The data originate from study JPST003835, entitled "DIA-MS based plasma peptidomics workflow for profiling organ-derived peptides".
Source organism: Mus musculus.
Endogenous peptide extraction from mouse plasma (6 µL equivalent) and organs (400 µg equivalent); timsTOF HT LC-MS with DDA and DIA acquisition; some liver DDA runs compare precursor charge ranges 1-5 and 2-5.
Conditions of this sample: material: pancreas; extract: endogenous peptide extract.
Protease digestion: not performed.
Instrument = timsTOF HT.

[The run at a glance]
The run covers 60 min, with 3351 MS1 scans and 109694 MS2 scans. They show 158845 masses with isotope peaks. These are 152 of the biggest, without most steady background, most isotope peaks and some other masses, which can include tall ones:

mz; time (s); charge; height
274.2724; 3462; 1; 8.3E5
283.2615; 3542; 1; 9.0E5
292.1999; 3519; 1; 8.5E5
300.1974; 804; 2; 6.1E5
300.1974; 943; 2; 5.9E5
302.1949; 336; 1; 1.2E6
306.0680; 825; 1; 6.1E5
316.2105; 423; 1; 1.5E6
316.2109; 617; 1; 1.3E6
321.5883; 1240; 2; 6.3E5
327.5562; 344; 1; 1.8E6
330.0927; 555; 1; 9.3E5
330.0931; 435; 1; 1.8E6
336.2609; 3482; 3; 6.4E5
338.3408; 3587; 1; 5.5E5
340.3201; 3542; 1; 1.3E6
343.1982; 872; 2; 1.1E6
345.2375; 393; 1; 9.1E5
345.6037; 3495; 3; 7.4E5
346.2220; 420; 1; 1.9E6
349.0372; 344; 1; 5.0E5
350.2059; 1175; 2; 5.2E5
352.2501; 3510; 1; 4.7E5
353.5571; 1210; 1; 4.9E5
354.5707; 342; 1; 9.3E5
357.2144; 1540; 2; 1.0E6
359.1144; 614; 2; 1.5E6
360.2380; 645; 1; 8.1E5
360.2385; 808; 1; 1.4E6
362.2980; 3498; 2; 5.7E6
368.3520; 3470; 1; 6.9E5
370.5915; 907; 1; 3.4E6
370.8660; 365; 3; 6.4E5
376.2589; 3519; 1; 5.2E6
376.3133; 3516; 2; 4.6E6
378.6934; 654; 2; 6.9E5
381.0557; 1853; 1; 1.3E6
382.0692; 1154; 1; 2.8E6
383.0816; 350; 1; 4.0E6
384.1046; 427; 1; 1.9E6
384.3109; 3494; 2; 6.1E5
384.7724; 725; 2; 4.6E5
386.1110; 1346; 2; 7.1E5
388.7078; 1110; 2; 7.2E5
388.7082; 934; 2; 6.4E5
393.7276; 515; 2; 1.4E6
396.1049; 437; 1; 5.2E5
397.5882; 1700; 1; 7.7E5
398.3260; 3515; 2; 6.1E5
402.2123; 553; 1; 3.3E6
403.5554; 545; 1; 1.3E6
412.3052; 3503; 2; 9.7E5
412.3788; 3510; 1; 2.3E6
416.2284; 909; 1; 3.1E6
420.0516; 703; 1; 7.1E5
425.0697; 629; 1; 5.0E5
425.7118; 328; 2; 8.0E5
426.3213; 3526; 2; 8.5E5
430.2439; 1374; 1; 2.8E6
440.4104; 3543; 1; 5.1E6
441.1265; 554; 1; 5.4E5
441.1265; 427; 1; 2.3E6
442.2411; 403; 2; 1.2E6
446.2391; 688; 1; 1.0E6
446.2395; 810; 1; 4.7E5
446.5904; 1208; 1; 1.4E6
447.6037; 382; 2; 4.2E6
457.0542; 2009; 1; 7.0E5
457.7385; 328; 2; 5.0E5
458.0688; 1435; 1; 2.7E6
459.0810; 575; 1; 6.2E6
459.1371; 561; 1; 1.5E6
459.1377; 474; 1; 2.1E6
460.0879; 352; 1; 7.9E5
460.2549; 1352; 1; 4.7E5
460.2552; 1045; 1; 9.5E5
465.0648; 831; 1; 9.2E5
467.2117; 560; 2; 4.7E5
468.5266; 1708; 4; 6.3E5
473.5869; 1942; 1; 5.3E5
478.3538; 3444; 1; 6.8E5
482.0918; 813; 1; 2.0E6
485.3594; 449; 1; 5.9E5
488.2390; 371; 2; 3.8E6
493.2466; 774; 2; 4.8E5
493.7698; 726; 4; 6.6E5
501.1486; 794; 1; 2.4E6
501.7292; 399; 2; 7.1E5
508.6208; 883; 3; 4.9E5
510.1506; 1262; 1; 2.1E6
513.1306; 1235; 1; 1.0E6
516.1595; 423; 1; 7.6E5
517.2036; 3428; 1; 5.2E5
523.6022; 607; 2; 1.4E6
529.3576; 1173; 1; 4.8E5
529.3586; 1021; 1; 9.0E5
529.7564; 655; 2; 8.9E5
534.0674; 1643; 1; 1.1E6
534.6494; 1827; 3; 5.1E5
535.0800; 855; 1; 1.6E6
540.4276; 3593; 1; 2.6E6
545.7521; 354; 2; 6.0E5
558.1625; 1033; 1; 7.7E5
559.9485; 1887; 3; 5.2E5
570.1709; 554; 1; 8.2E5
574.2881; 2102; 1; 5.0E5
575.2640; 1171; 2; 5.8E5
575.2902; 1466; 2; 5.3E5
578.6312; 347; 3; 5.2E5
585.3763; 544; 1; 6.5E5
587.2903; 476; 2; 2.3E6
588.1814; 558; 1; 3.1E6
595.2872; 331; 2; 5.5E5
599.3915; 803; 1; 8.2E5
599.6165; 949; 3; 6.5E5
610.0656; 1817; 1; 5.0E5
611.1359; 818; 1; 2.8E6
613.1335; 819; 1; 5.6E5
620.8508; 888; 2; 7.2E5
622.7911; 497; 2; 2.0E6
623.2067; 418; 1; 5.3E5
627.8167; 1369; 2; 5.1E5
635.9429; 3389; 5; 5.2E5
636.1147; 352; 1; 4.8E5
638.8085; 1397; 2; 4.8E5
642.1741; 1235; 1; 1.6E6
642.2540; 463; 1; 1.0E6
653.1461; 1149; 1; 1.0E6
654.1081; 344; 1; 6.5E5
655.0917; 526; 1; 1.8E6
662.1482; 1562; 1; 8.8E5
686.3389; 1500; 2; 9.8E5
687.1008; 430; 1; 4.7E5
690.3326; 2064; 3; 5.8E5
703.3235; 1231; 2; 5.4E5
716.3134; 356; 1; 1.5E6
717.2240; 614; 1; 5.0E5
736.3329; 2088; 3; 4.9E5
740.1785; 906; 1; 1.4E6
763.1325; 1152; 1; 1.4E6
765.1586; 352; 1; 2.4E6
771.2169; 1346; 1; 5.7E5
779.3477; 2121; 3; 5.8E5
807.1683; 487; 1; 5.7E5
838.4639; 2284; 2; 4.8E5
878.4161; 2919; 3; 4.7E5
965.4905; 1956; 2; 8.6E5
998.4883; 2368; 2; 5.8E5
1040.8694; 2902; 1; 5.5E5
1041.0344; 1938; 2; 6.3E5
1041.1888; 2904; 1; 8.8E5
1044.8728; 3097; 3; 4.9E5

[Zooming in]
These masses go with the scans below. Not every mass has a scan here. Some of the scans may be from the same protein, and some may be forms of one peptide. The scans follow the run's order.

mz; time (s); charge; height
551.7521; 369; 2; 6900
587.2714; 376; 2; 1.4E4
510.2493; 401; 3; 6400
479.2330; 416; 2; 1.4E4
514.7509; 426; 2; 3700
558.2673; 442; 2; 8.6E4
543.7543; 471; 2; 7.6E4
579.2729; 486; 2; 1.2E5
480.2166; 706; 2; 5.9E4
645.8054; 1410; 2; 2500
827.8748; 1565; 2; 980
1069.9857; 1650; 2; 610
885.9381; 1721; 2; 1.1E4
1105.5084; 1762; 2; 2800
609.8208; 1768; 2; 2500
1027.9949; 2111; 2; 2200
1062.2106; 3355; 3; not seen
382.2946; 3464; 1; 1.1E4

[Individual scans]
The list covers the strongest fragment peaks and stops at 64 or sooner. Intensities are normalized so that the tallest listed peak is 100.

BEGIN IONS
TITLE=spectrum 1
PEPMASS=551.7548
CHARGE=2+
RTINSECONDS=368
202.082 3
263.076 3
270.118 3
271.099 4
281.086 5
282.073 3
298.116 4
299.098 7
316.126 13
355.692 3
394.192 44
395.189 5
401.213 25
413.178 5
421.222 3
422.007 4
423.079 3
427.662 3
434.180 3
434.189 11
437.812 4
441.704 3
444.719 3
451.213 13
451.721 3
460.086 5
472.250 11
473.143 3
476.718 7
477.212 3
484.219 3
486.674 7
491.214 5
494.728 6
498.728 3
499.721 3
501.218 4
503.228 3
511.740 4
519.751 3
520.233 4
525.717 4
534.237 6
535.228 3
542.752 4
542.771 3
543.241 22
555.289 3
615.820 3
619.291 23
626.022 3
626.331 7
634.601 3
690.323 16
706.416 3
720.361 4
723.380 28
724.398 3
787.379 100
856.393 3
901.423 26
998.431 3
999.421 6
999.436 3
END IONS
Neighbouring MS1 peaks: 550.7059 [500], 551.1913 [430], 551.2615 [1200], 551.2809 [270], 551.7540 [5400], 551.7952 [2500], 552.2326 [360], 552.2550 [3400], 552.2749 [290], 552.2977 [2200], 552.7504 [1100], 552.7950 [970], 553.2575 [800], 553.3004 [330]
Peaks accounted for: 401.213 [y3+]; 472.250 [y4+]; 619.291 [y5+]; 690.323 [y6+]; 787.379 [y7+]; 394.192 [y7++]; 901.423 [y8+]; 451.213 [y8++]; 494.728 [y9++]; 202.082 [b2+]; 316.126 [b3+]; 413.178 [b4+]; 484.219 [b5+]; 555.289 [y5-CH4SO+]; 626.331 [y6-CH4SO+]; 723.380 [y7-CH4SO+]; 298.116 [b3-H2O+]; 299.098 [b3-NH3+]; 519.751 [parent-CH4SO++]; 542.752 [parent-H2O++]; 543.241 [parent-NH3++]
Putative peptide: NSNPAM[+15.9949]APRE (confidence 99%)
Source protein: Somatostatin (Sst, P60041)

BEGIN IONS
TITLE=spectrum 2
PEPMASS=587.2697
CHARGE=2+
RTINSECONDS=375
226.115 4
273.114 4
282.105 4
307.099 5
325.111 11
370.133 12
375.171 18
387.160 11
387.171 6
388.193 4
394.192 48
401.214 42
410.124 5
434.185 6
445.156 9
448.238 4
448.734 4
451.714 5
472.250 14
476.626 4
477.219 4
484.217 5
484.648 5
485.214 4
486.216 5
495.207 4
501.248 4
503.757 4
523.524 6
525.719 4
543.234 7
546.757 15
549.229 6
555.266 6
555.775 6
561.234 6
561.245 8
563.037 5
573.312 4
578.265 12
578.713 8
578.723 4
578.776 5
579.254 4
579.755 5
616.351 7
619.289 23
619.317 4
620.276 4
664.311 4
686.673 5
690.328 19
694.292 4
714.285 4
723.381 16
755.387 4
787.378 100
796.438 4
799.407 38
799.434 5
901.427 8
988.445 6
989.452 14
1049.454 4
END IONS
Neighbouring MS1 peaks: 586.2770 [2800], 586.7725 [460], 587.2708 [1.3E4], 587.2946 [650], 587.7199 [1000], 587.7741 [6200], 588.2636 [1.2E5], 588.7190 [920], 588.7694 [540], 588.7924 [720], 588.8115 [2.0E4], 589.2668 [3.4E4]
Against scan 1, the neutral mass is about 71.03 Da heavier. Shared peaks include scan 1's y3+, y4+, y5+, y6+, y7+, y7++ and y8+. Shifted by that mass: that scan's b2+ to 273.114 (b3+ here), b3+ to 387.160 (b4+ here), b4+ to 484.217 (b5+ here).
Peaks accounted for: 401.214 [y3+]; 472.250 [y4+]; 619.289 [y5+]; 690.328 [y6+]; 787.378 [y7+]; 394.192 [y7++]; 901.427 [y8+]; 988.445 [y9+]; 273.114 [b3+]; 387.160 [b4+]; 484.217 [b5+]; 723.381 [y7-CH4SO+]; 486.216 [y9-NH3++]; 543.234 [y10-NH3++]; 370.133 [b4-NH3+]; 555.266 [parent-CH4SO++]; 578.265 [parent-H2O++]; 387.171 [int. PAM[+15.9949]A]
Putative peptide: ANSNPAM[+15.9949]APRE (confidence 99%)
Source protein: Somatostatin (Sst, P60041)

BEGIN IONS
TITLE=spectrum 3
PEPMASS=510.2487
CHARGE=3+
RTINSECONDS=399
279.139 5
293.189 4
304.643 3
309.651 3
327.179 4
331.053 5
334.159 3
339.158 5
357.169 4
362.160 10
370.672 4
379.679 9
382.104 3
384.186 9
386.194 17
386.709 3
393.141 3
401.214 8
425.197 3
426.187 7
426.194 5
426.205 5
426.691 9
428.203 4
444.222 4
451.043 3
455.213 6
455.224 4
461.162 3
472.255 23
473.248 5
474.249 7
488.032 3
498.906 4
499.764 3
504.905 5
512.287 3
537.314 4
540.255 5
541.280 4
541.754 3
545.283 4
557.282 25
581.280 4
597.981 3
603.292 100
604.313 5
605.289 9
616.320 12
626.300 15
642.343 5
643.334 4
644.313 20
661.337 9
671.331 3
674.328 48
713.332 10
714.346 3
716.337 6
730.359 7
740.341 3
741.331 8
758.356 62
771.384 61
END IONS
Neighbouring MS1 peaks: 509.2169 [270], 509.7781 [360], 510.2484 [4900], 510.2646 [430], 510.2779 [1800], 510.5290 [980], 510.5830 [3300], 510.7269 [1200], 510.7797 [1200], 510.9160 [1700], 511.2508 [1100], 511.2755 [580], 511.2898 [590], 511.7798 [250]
Peaks accounted for: 401.214 [y3+]; 472.255 [y4+]; 603.292 [y5+]; 674.328 [y6+]; 771.384 [y7+]; 386.194 [y7++]; 557.282 [b5+]; 279.139 [b5++]; 644.313 [b6+]; 758.356 [b7+]; 379.679 [b7++]; 428.203 [b8++]; 384.186 [y3-NH3+]; 455.224 [y4-NH3+]; 426.205 [b4-NH3+]; 540.255 [b5-NH3+]; 626.300 [b6-H2O+]; 740.341 [b7-H2O+]; 741.331 [b7-NH3+]; 370.672 [b7-H2O++]; 455.213 [b9-NH3++]; 616.320 [a6+]; 730.359 [a7+]
Putative peptide: QRSANSNPAMAPRE (confidence 99%)
Source protein: Somatostatin (Sst, P60041)

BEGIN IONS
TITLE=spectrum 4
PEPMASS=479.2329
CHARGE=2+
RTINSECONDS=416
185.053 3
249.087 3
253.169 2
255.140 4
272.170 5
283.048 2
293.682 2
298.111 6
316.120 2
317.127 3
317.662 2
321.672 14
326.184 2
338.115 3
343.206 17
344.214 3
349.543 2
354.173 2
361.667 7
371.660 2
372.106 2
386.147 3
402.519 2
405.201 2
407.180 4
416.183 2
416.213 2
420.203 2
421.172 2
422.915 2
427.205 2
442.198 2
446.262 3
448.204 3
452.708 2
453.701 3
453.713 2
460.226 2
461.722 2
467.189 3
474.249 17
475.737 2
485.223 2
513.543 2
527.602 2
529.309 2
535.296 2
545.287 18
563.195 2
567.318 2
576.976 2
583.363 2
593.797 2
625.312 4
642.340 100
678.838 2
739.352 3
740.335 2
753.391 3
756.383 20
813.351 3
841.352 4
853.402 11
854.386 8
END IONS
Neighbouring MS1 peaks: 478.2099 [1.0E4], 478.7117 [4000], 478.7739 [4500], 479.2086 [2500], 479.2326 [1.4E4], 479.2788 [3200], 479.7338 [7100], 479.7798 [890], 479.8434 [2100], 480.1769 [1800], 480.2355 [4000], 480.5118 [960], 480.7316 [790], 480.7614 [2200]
Against scan 1, the neutral mass is about 145.04 Da lighter. Shared peaks include scan 1's b3+. Shifted by that mass, divided by the ion's charge: that scan's y5+ to 474.249 (y4+ here), y6+ to 545.287 (y5+ here), y7+ to 642.340 (y6+ here), y7++ to 321.672 (y6++ here), y8+ to 756.383 (y7+ here).
Peaks accounted for: 272.170 [y2+]; 343.206 [y3+]; 474.249 [y4+]; 545.287 [y5+]; 642.340 [y6+]; 321.672 [y6++]; 756.383 [y7+]; 316.120 [b3+]; 255.140 [y2-NH3+]; 326.184 [y3-NH3+]; 625.312 [y6-NH3+]; 739.352 [y7-NH3+]; 185.053 [b2-NH3+]; 298.111 [b3-H2O+]; 467.189 [b5-NH3+]
Putative peptide: NSNPAMAPR (confidence 99%)
Source protein: Somatostatin (Sst, P60041)

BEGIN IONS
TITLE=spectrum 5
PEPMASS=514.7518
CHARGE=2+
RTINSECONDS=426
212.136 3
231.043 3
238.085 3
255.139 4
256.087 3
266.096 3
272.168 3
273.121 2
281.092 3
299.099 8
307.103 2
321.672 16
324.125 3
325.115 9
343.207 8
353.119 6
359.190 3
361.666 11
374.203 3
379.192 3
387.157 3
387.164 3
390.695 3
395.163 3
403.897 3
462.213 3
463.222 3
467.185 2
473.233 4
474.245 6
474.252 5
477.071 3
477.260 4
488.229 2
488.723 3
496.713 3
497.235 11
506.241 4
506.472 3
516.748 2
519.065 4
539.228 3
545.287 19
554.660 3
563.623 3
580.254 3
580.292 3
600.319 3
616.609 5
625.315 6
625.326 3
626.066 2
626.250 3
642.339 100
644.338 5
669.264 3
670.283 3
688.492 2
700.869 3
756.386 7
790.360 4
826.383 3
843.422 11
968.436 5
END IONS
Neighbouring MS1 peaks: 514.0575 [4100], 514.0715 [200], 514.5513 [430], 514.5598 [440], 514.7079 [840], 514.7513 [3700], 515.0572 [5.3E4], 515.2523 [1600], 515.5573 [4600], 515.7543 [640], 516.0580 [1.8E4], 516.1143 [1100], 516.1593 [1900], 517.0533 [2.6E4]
Against scan 4, the neutral mass is about 71.04 Da heavier. Shared peaks include scan 4's y2+, y3+, y4+, y5+, y6+, y6++ and y7+. Moved by the same mass: scan 4's b3+ to 387.164 (b4+ here).
Peaks accounted for: 272.168 [y2+]; 343.207 [y3+]; 474.252 [y4+]; 545.287 [y5+]; 642.339 [y6+]; 321.672 [y6++]; 756.386 [y7+]; 843.422 [y8+]; 273.121 [b3+]; 387.164 [b4+]; 625.315 [y6-NH3+]; 826.383 [y8-NH3+]; 467.185 [b5-NH3+]; 669.264 [b7-NH3+]; 506.241 [parent-NH3++]
Putative peptide: ANSNPAMAPR (confidence 99%)
Source protein: Somatostatin (Sst, P60041)

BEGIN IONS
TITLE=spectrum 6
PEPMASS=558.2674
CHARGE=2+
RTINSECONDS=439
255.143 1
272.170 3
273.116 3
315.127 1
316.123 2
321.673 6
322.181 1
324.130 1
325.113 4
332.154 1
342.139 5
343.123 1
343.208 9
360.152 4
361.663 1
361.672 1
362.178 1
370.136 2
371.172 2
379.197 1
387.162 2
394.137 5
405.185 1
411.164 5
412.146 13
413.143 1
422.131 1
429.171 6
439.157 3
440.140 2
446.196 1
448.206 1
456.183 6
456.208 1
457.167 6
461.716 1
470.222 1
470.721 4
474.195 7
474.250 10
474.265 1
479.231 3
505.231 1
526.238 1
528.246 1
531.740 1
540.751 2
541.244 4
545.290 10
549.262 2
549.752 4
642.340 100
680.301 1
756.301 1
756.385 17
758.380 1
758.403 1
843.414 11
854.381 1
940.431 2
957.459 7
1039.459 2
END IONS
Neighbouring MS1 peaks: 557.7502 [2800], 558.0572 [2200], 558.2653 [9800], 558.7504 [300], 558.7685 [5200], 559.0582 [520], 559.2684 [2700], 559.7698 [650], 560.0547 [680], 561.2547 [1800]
Compared with scan 5, this peptide measures about 87.03 Da heavier. Shared peaks include scan 5's y2+, y3+, y4+, y5+, y6+, y6++, y7+ and y8+. Shifted by that mass: scan 5's b3+ to 360.152 (b4+ here), b4+ to 474.195 (b5+ here).
Peaks accounted for: 272.170 [y2+]; 343.208 [y3+]; 474.250 [y4+]; 545.290 [y5+]; 642.340 [y6+]; 321.673 [y6++]; 756.385 [y7+]; 843.414 [y8+]; 957.459 [y9+]; 479.231 [y9++]; 273.116 [b3+]; 360.152 [b4+]; 474.195 [b5+]; 255.143 [y2-NH3+]; 940.431 [y9-NH3+]; 470.222 [y9-H2O++]; 470.721 [y9-NH3++]; 342.139 [b4-H2O+]; 343.123 [b4-NH3+]; 456.183 [b5-H2O+]; 457.167 [b5-NH3+]; 756.301 [b8-NH3+]; 549.262 [parent-H2O++]; 549.752 [parent-NH3++]; 316.123 [int. NSN]; 371.172 [int. PAMA]; 387.162 [int. ANSN]
Putative peptide: SANSNPAMAPR (confidence 99%)
Source protein: Somatostatin (Sst, P60041)

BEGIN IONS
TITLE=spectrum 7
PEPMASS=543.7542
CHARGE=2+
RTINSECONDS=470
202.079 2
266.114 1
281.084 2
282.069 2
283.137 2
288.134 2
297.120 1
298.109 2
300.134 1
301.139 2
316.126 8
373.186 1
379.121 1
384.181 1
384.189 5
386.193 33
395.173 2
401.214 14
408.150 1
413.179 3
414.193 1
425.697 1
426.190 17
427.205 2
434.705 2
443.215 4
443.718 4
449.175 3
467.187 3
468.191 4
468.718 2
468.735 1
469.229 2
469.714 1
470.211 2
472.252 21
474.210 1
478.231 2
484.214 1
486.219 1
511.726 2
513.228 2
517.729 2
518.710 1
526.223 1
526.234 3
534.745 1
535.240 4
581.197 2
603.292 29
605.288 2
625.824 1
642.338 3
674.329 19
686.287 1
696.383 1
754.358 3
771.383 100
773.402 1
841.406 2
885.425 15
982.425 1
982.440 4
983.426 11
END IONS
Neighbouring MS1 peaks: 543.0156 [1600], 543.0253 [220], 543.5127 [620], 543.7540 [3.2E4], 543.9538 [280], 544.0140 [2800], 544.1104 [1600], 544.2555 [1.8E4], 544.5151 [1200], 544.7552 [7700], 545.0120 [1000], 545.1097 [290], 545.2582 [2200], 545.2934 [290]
Compared with scan 1, the neutral mass is about 16.00 Da lighter. Shared peaks include scan 1's b2+, b3+, b4+, b5+, y3+ and y4+. Shifted by that mass, divided by the ion's charge: scan 1's y5+ to 603.292, y6+ to 674.329, y7+ to 771.383, y7++ to 386.193, y8+ to 885.425.
Peaks accounted for: 401.214 [y3+]; 472.252 [y4+]; 603.292 [y5+]; 674.329 [y6+]; 771.383 [y7+]; 386.193 [y7++]; 885.425 [y8+]; 443.215 [y8++]; 202.079 [b2+]; 316.126 [b3+]; 413.179 [b4+]; 484.214 [b5+]; 686.287 [b7+]; 384.189 [y3-NH3+]; 754.358 [y7-NH3+]; 434.705 [y8-NH3++]; 395.173 [b4-H2O+]; 467.187 [b5-NH3+]; 288.134 [a3+]; 534.745 [parent-H2O++]; 535.240 [parent-NH3++]; 443.718 [y8++ isotope]
Putative peptide: NSNPAMAPRE (confidence 99%)
Source protein: Somatostatin (Sst, P60041)

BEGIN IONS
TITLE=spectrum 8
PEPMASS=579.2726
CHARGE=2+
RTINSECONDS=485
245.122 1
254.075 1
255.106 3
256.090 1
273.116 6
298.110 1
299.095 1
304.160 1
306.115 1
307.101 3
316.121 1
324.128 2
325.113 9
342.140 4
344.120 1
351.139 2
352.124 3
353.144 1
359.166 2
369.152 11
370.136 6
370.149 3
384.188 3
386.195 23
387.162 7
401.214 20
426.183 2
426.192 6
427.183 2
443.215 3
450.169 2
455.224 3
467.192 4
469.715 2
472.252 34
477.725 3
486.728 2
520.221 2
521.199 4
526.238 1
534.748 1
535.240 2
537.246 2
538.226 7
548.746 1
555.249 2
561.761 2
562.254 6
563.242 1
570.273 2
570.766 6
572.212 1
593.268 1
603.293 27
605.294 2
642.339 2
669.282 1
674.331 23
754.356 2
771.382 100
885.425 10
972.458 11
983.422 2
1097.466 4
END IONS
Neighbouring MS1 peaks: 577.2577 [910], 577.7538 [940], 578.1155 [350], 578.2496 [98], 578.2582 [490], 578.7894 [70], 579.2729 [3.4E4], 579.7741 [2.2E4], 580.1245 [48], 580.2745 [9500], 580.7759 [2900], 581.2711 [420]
Compared with scan 2, the neutral mass is about 15.99 Da lighter. The peaks in common include scan 2's b3+, b4+, y3+ and y4+. Moved by the same mass, divided by the ion's charge: that scan's y5+ to 603.293, y6+ to 674.331, y7+ to 771.382, y7++ to 386.195, y8+ to 885.425.
Peaks accounted for: 304.160 [y2+]; 401.214 [y3+]; 472.252 [y4+]; 603.293 [y5+]; 674.331 [y6+]; 771.382 [y7+]; 386.195 [y7++]; 885.425 [y8+]; 443.215 [y8++]; 972.458 [y9+]; 486.728 [y9++]; 273.116 [b3+]; 387.162 [b4+]; 555.249 [b6+]; 384.188 [y3-NH3+]; 455.224 [y4-NH3+]; 754.356 [y7-NH3+]; 477.725 [y9-H2O++]; 534.748 [y10-H2O++]; 535.240 [y10-NH3++]; 255.106 [b3-H2O+]; 256.090 [b3-NH3+]; 369.152 [b4-H2O+]; 370.136 [b4-NH3+]; 467.192 [b5-NH3+]; 537.246 [b6-H2O+]; 538.226 [b6-NH3+]; 245.122 [a3+]; 359.166 [a4+]; 570.273 [parent-H2O++]
Putative peptide: ANSNPAMAPRE (confidence 99%)
Source protein: Somatostatin (Sst, P60041)

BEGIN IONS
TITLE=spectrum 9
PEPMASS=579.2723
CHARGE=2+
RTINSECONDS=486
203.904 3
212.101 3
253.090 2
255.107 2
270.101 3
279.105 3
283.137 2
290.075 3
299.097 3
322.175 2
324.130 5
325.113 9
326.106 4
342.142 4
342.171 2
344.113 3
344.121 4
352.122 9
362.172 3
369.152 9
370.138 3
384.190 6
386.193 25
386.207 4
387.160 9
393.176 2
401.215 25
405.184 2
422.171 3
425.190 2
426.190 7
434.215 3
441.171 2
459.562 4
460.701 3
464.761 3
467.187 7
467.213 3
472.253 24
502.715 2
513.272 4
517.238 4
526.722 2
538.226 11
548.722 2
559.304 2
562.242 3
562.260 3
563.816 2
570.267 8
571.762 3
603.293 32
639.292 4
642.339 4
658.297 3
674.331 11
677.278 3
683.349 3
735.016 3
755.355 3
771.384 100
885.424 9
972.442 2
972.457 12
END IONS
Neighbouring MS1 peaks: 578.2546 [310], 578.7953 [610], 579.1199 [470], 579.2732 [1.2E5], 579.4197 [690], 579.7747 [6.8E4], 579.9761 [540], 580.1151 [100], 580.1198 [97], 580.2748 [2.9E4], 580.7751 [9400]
The same precursor as scan 8 and at about the same time. Shared peaks include scan 8's y3+, y4+, y5+, y6+, y7+, y7++, y8+ and y9+.
Peaks accounted for: 401.215 [y3+]; 472.253 [y4+]; 603.293 [y5+]; 674.331 [y6+]; 771.384 [y7+]; 386.193 [y7++]; 885.424 [y8+]; 972.457 [y9+]; 387.160 [b4+]; 384.190 [y3-NH3+]; 434.215 [y8-H2O++]; 255.107 [b3-H2O+]; 369.152 [b4-H2O+]; 370.138 [b4-NH3+]; 467.187 [b5-NH3+]; 538.226 [b6-NH3+]; 570.267 [parent-H2O++]
Putative peptide: ANSNPAMAPRE (confidence 99%)
Source protein: Somatostatin (Sst, P60041)

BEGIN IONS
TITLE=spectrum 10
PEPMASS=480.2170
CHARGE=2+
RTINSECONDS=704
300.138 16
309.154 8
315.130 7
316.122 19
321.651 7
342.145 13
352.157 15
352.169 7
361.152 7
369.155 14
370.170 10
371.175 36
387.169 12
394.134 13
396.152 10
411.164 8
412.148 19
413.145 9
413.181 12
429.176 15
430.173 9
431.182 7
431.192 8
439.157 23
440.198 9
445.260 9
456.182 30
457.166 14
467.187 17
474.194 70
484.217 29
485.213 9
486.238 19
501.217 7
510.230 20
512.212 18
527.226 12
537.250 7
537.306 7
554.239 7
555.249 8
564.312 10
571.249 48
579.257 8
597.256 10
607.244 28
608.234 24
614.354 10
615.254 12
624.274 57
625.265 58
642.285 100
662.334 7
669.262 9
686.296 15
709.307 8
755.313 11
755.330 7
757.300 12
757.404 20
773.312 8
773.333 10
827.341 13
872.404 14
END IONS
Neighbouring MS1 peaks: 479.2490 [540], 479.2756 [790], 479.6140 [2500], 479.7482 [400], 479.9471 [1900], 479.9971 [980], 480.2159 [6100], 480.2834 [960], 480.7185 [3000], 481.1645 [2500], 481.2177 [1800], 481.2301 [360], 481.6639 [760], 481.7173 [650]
Peaks accounted for: 486.238 [y5+]; 872.404 [y9+]; 474.194 [b5+]; 571.249 [b6+]; 642.285 [b7+]; 773.333 [b8+]; 300.138 [y3-H2O+]; 371.175 [y4-H2O+]; 342.145 [b4-H2O+]; 456.182 [b5-H2O+]; 457.166 [b5-NH3+]; 624.274 [b7-H2O+]; 625.265 [b7-NH3+]; 755.313 [b8-H2O+]; 827.341 [b9-NH3+]; 370.170 [int. SNPA]; 413.181 [int. NSNP]
Putative peptide: SANSNPAMAP (confidence 80%)
Source protein: Somatostatin (Sst, P60041), if the peptide is right

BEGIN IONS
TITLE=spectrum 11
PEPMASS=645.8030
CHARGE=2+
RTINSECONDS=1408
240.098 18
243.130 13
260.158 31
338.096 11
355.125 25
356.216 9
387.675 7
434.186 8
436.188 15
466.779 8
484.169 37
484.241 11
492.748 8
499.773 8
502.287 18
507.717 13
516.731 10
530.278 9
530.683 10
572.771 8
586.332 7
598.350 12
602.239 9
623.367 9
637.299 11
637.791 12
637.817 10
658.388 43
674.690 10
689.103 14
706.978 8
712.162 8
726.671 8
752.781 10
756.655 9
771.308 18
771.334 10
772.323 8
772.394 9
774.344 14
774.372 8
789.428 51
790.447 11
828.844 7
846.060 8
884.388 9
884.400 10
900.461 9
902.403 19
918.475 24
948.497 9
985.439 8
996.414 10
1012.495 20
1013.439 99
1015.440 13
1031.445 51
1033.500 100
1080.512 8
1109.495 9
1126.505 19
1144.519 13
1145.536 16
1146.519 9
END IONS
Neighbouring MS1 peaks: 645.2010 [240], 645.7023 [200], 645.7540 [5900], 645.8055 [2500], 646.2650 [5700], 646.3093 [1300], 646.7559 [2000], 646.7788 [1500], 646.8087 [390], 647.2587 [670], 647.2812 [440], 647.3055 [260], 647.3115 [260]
Peaks accounted for: 260.158 [y2+]; 502.287 [y4+]; 658.388 [y5+]; 789.428 [y6+]; 918.475 [y7+]; 1033.500 [y8+]; 902.403 [b7+]; 1031.445 [b8+]; 1144.519 [b9+]; 572.771 [b9++]; 243.130 [y2-NH3+]; 772.394 [y6-NH3+]; 900.461 [y7-H2O+]; 240.098 [b2-H2O+]; 355.125 [b3-H2O+]; 484.169 [b4-H2O+]; 771.308 [b6-H2O+]; 884.388 [b7-H2O+]; 1013.439 [b8-H2O+]; 507.717 [b8-NH3++]; 356.216 [int. LEL]; 530.278 [int. EMRL]
Putative peptide: EQDEMRLELQ (confidence 99%)
Source protein: Somatostatin (Sst, P60041)

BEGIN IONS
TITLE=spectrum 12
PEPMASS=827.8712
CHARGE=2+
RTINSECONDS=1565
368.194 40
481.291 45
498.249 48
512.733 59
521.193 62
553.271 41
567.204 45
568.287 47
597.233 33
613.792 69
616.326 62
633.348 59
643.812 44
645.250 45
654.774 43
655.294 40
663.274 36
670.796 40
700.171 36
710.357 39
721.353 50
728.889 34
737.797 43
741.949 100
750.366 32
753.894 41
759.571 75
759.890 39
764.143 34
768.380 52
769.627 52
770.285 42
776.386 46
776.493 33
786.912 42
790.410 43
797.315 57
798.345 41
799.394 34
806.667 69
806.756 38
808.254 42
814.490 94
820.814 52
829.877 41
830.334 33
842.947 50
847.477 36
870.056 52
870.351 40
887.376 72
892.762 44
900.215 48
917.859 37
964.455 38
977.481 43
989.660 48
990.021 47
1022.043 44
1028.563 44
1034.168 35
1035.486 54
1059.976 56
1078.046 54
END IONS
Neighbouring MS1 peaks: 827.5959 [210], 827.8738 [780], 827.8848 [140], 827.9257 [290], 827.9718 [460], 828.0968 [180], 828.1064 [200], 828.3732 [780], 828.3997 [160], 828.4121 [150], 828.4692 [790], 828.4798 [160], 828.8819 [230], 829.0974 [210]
Peaks accounted for: 887.376 [y8+]; 655.294 [b6+]; 768.380 [b7+]; 870.351 [y8-NH3+]; 750.366 [b7-H2O+]
Putative peptide: ALEPEDLPQAAEQDE (confidence 60%)
Source protein: Somatostatin (Sst, P60041), if the peptide is right

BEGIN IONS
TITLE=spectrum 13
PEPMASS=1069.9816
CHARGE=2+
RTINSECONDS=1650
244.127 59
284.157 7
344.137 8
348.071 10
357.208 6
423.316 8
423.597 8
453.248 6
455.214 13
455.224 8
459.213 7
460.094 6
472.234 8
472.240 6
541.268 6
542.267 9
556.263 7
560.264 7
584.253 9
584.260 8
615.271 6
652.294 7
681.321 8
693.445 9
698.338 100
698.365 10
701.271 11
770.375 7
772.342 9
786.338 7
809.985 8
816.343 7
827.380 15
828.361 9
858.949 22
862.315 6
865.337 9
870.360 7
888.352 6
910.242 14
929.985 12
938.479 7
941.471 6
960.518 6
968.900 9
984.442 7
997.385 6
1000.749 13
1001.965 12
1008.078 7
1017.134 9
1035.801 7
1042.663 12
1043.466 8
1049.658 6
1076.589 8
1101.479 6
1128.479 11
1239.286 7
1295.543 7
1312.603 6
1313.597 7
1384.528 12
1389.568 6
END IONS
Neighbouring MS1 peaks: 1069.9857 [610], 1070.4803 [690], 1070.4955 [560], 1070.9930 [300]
Peaks accounted for: 244.127 [y2+]; 357.208 [y3+]; 472.240 [y4+]; 698.338 [y6+]; 827.380 [y7+]; 541.268 [b5+]; 770.375 [b7+]; 1128.479 [b10+]; 1312.603 [b12+]; 455.214 [y4-NH3+]; 584.253 [y5-NH3+]; 652.294 [b6-NH3+]; 1313.597 [b12+ isotope]
Putative peptide: LSEPNQTENDALEPEDLPQ (confidence 90%)
Source protein: Somatostatin (Sst, P60041)

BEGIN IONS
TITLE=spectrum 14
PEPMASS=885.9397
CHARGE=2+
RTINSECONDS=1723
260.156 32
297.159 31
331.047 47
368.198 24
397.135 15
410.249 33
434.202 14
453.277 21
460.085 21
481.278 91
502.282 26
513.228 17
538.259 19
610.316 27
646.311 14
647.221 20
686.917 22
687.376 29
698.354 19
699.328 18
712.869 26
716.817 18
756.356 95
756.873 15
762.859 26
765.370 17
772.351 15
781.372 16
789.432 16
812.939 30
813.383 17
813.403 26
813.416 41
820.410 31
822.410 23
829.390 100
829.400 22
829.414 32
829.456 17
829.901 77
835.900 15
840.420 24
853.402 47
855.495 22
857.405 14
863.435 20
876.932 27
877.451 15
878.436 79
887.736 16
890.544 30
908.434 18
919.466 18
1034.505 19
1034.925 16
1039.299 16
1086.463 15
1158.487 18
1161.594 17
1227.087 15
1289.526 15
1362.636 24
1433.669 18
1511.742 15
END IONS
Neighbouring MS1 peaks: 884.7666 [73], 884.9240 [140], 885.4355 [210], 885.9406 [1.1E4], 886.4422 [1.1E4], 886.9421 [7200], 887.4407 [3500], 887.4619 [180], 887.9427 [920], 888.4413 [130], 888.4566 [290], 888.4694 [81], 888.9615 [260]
Compared with scan 11, the neutral mass is about 480.27 Da heavier. The peaks in common include scan 11's y2+, y4+ and y6+. Moved by the same mass: that scan's b8+ to 1511.742 (b13+ here).
Peaks accounted for: 260.156 [y2+]; 502.282 [y4+]; 789.432 [y6+]; 829.400 [y14++]; 481.278 [b5+]; 610.316 [b6+]; 853.402 [b8+]; 1511.742 [b13+]; 756.356 [b13++]; 772.351 [y13-NH3++]; 453.277 [a5+]; 876.932 [parent-H2O++]
Putative peptide: LPQAAEQDEMRLELQ (confidence 98%)
Source protein: Somatostatin (Sst, P60041)

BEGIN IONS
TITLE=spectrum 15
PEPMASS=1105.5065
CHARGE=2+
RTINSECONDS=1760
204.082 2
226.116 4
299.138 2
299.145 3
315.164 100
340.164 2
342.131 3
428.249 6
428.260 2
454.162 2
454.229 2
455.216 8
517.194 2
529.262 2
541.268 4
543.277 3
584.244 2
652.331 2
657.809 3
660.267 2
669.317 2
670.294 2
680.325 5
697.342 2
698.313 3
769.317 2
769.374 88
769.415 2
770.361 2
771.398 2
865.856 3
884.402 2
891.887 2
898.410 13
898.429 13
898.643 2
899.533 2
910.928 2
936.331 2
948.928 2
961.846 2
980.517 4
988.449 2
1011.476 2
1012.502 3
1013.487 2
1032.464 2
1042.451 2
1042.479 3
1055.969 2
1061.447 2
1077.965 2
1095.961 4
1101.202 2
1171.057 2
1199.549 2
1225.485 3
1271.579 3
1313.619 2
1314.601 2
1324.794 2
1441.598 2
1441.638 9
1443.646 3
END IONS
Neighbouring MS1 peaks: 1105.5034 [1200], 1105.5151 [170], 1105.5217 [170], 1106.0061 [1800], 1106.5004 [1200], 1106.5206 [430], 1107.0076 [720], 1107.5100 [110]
Against scan 13, the neutral mass is about 71.05 Da heavier. Recurring here: that scan's b7+. Moved by the same mass: that scan's y3+ to 428.249 (y4+ here), y4+ to 543.277 (y5+ here), y6+ to 769.374 (y7+ here), y7+ to 898.410 (y8+ here).
Peaks accounted for: 315.164 [y3+]; 428.249 [y4+]; 543.277 [y5+]; 769.374 [y7+]; 898.410 [y8+]; 669.317 [b6+]; 770.361 [b7+]; 1441.638 [b13+]; 226.116 [int. PQ]; 342.131 [int. PED]; 454.229 [int. DLPQ]; 680.325 [int. PEDLPQ]
Putative peptide: LSEPNQTENDALEPEDLPQA (confidence 90%)
Source protein: Somatostatin (Sst, P60041)

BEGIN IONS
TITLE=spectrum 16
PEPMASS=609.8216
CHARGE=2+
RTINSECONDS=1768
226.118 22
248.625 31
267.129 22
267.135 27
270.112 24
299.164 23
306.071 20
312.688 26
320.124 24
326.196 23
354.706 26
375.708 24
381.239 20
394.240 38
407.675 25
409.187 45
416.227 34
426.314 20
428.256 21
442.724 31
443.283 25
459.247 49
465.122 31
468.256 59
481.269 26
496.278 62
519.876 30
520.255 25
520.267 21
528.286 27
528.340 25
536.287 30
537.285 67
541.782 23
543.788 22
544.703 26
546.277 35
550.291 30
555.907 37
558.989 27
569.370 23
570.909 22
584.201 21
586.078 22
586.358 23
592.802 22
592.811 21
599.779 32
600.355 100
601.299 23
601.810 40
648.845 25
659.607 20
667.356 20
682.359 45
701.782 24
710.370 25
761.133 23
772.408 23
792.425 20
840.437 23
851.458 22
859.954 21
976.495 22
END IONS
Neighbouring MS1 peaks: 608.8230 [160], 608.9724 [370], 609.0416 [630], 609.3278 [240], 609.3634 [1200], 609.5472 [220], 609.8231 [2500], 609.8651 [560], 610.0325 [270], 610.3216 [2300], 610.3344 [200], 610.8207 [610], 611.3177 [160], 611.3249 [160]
Peaks accounted for: 267.135 [y2+]; 496.278 [y4+]; 682.359 [y5+]; 976.495 [y7+]; 537.285 [b4+]; 851.458 [b6+]; 550.291 [b8++]; 226.118 [b2-NH3+]; 520.255 [b4-NH3+]; 541.782 [b8-NH3++]
Putative peptide: KNFFWKTFT (confidence 99%)
Source protein: Somatostatin (Sst, P60041)

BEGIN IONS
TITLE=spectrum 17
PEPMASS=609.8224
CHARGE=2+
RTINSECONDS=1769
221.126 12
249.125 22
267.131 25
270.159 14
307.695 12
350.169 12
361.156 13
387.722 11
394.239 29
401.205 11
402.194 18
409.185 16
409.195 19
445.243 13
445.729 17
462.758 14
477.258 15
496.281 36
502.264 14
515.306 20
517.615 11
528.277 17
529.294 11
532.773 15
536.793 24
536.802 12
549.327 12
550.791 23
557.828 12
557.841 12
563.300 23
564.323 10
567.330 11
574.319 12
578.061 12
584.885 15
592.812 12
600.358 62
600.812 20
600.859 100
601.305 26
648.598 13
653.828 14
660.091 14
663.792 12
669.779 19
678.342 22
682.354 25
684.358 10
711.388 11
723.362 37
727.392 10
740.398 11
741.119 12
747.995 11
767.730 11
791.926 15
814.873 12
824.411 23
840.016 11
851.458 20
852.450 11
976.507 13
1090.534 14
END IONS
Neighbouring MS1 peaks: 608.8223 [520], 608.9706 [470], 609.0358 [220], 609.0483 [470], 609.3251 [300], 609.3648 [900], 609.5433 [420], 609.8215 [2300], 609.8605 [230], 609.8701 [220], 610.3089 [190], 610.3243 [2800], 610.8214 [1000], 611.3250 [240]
Same precursor as scan 16 and at about the same time. The peaks in common include scan 16's b6+, y2+, y4+, y5+ and y7+.
Peaks accounted for: 267.131 [y2+]; 496.281 [y4+]; 682.354 [y5+]; 976.507 [y7+]; 1090.534 [y8+]; 723.362 [b5+]; 851.458 [b6+]; 249.125 [y2-H2O+]; 350.169 [y3-H2O+]; 600.812 [parent-H2O++]; 601.305 [parent-NH3++]; 409.185 [int. NFF]; 563.300 [int. FWKT]
Putative peptide: KNFFWKTFT (confidence 98%)
Source protein: Somatostatin (Sst, P60041)

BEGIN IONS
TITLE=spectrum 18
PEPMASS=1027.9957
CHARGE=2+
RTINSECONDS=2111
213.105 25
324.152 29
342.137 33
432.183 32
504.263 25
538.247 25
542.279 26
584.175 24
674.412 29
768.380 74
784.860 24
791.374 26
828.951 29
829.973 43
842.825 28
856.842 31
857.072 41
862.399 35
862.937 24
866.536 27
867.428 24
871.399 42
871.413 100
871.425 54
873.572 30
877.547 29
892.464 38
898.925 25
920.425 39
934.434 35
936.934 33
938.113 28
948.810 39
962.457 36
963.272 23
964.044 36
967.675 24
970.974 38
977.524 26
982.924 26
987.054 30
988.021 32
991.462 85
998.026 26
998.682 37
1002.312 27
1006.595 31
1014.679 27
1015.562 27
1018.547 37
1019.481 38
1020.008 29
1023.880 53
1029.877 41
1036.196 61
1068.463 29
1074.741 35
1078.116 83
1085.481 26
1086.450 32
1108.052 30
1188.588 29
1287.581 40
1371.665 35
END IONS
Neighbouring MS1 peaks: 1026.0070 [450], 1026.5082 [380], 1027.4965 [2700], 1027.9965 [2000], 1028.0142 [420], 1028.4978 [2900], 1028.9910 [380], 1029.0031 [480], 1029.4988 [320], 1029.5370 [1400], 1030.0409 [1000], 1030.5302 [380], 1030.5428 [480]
Peaks accounted for: 791.374 [y6+]; 920.425 [y7+]; 991.462 [y8+]; 1287.581 [y11+]; 871.413 [y15++]; 768.380 [b7+]; 962.457 [b17++]; 862.399 [y15-H2O++]; 1019.481 [parent-NH3++]
Putative peptide: ALEPEDLPQAAEQDEMRL (confidence 90%)
Source protein: Somatostatin (Sst, P60041)

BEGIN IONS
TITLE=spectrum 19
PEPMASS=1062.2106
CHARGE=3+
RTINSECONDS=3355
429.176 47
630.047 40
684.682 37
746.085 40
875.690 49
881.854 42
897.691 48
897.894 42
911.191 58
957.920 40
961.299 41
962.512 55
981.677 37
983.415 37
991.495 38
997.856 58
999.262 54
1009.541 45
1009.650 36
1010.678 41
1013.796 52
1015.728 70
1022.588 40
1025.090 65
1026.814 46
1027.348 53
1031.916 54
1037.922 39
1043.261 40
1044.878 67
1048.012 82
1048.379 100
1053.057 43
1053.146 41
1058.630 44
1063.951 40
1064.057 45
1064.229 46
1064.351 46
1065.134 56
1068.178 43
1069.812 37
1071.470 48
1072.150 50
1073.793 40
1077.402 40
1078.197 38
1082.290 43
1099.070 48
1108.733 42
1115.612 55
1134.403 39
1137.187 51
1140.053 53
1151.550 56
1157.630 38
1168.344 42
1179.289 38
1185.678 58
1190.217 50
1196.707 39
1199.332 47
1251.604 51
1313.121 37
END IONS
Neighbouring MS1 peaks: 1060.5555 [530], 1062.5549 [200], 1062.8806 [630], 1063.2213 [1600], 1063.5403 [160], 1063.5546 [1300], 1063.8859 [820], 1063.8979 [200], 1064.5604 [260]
Peaks accounted for: no assignments
Putative peptide: none found

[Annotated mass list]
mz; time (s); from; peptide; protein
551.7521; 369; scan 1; NSNPAM[+15.9949]APRE; Sst
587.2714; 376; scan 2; ANSNPAM[+15.9949]APRE; Sst
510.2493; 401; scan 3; QRSANSNPAMAPRE; Sst
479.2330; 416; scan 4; NSNPAMAPR; Sst
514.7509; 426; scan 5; ANSNPAMAPR; Sst
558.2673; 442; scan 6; SANSNPAMAPR; Sst
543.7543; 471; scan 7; NSNPAMAPRE; Sst
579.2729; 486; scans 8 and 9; ANSNPAMAPRE; Sst
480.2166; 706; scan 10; SANSNPAMAP (uncertain); Sst, if the peptide is right
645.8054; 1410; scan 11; EQDEMRLELQ; Sst
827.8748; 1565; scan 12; ALEPEDLPQAAEQDE (uncertain); Sst, if the peptide is right
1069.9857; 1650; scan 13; LSEPNQTENDALEPEDLPQ; Sst
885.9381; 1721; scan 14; LPQAAEQDEMRLELQ; Sst
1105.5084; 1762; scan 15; LSEPNQTENDALEPEDLPQA; Sst
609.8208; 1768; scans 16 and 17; KNFFWKTFT; Sst
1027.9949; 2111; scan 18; ALEPEDLPQAAEQDEMRL; Sst
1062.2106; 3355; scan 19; not assigned; -
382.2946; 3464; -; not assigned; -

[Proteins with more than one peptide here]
- Scans 1, 2, 3, 4, 5, 6, 7, 8, 9, 11, 13, 14, 15, 16, 17 and 18: 12 peptides of Somatostatin (Sst, P60041). These scans cover residues 57-100 and 106-114 of its 116 residues. Scans 10 and 12 may belong here too.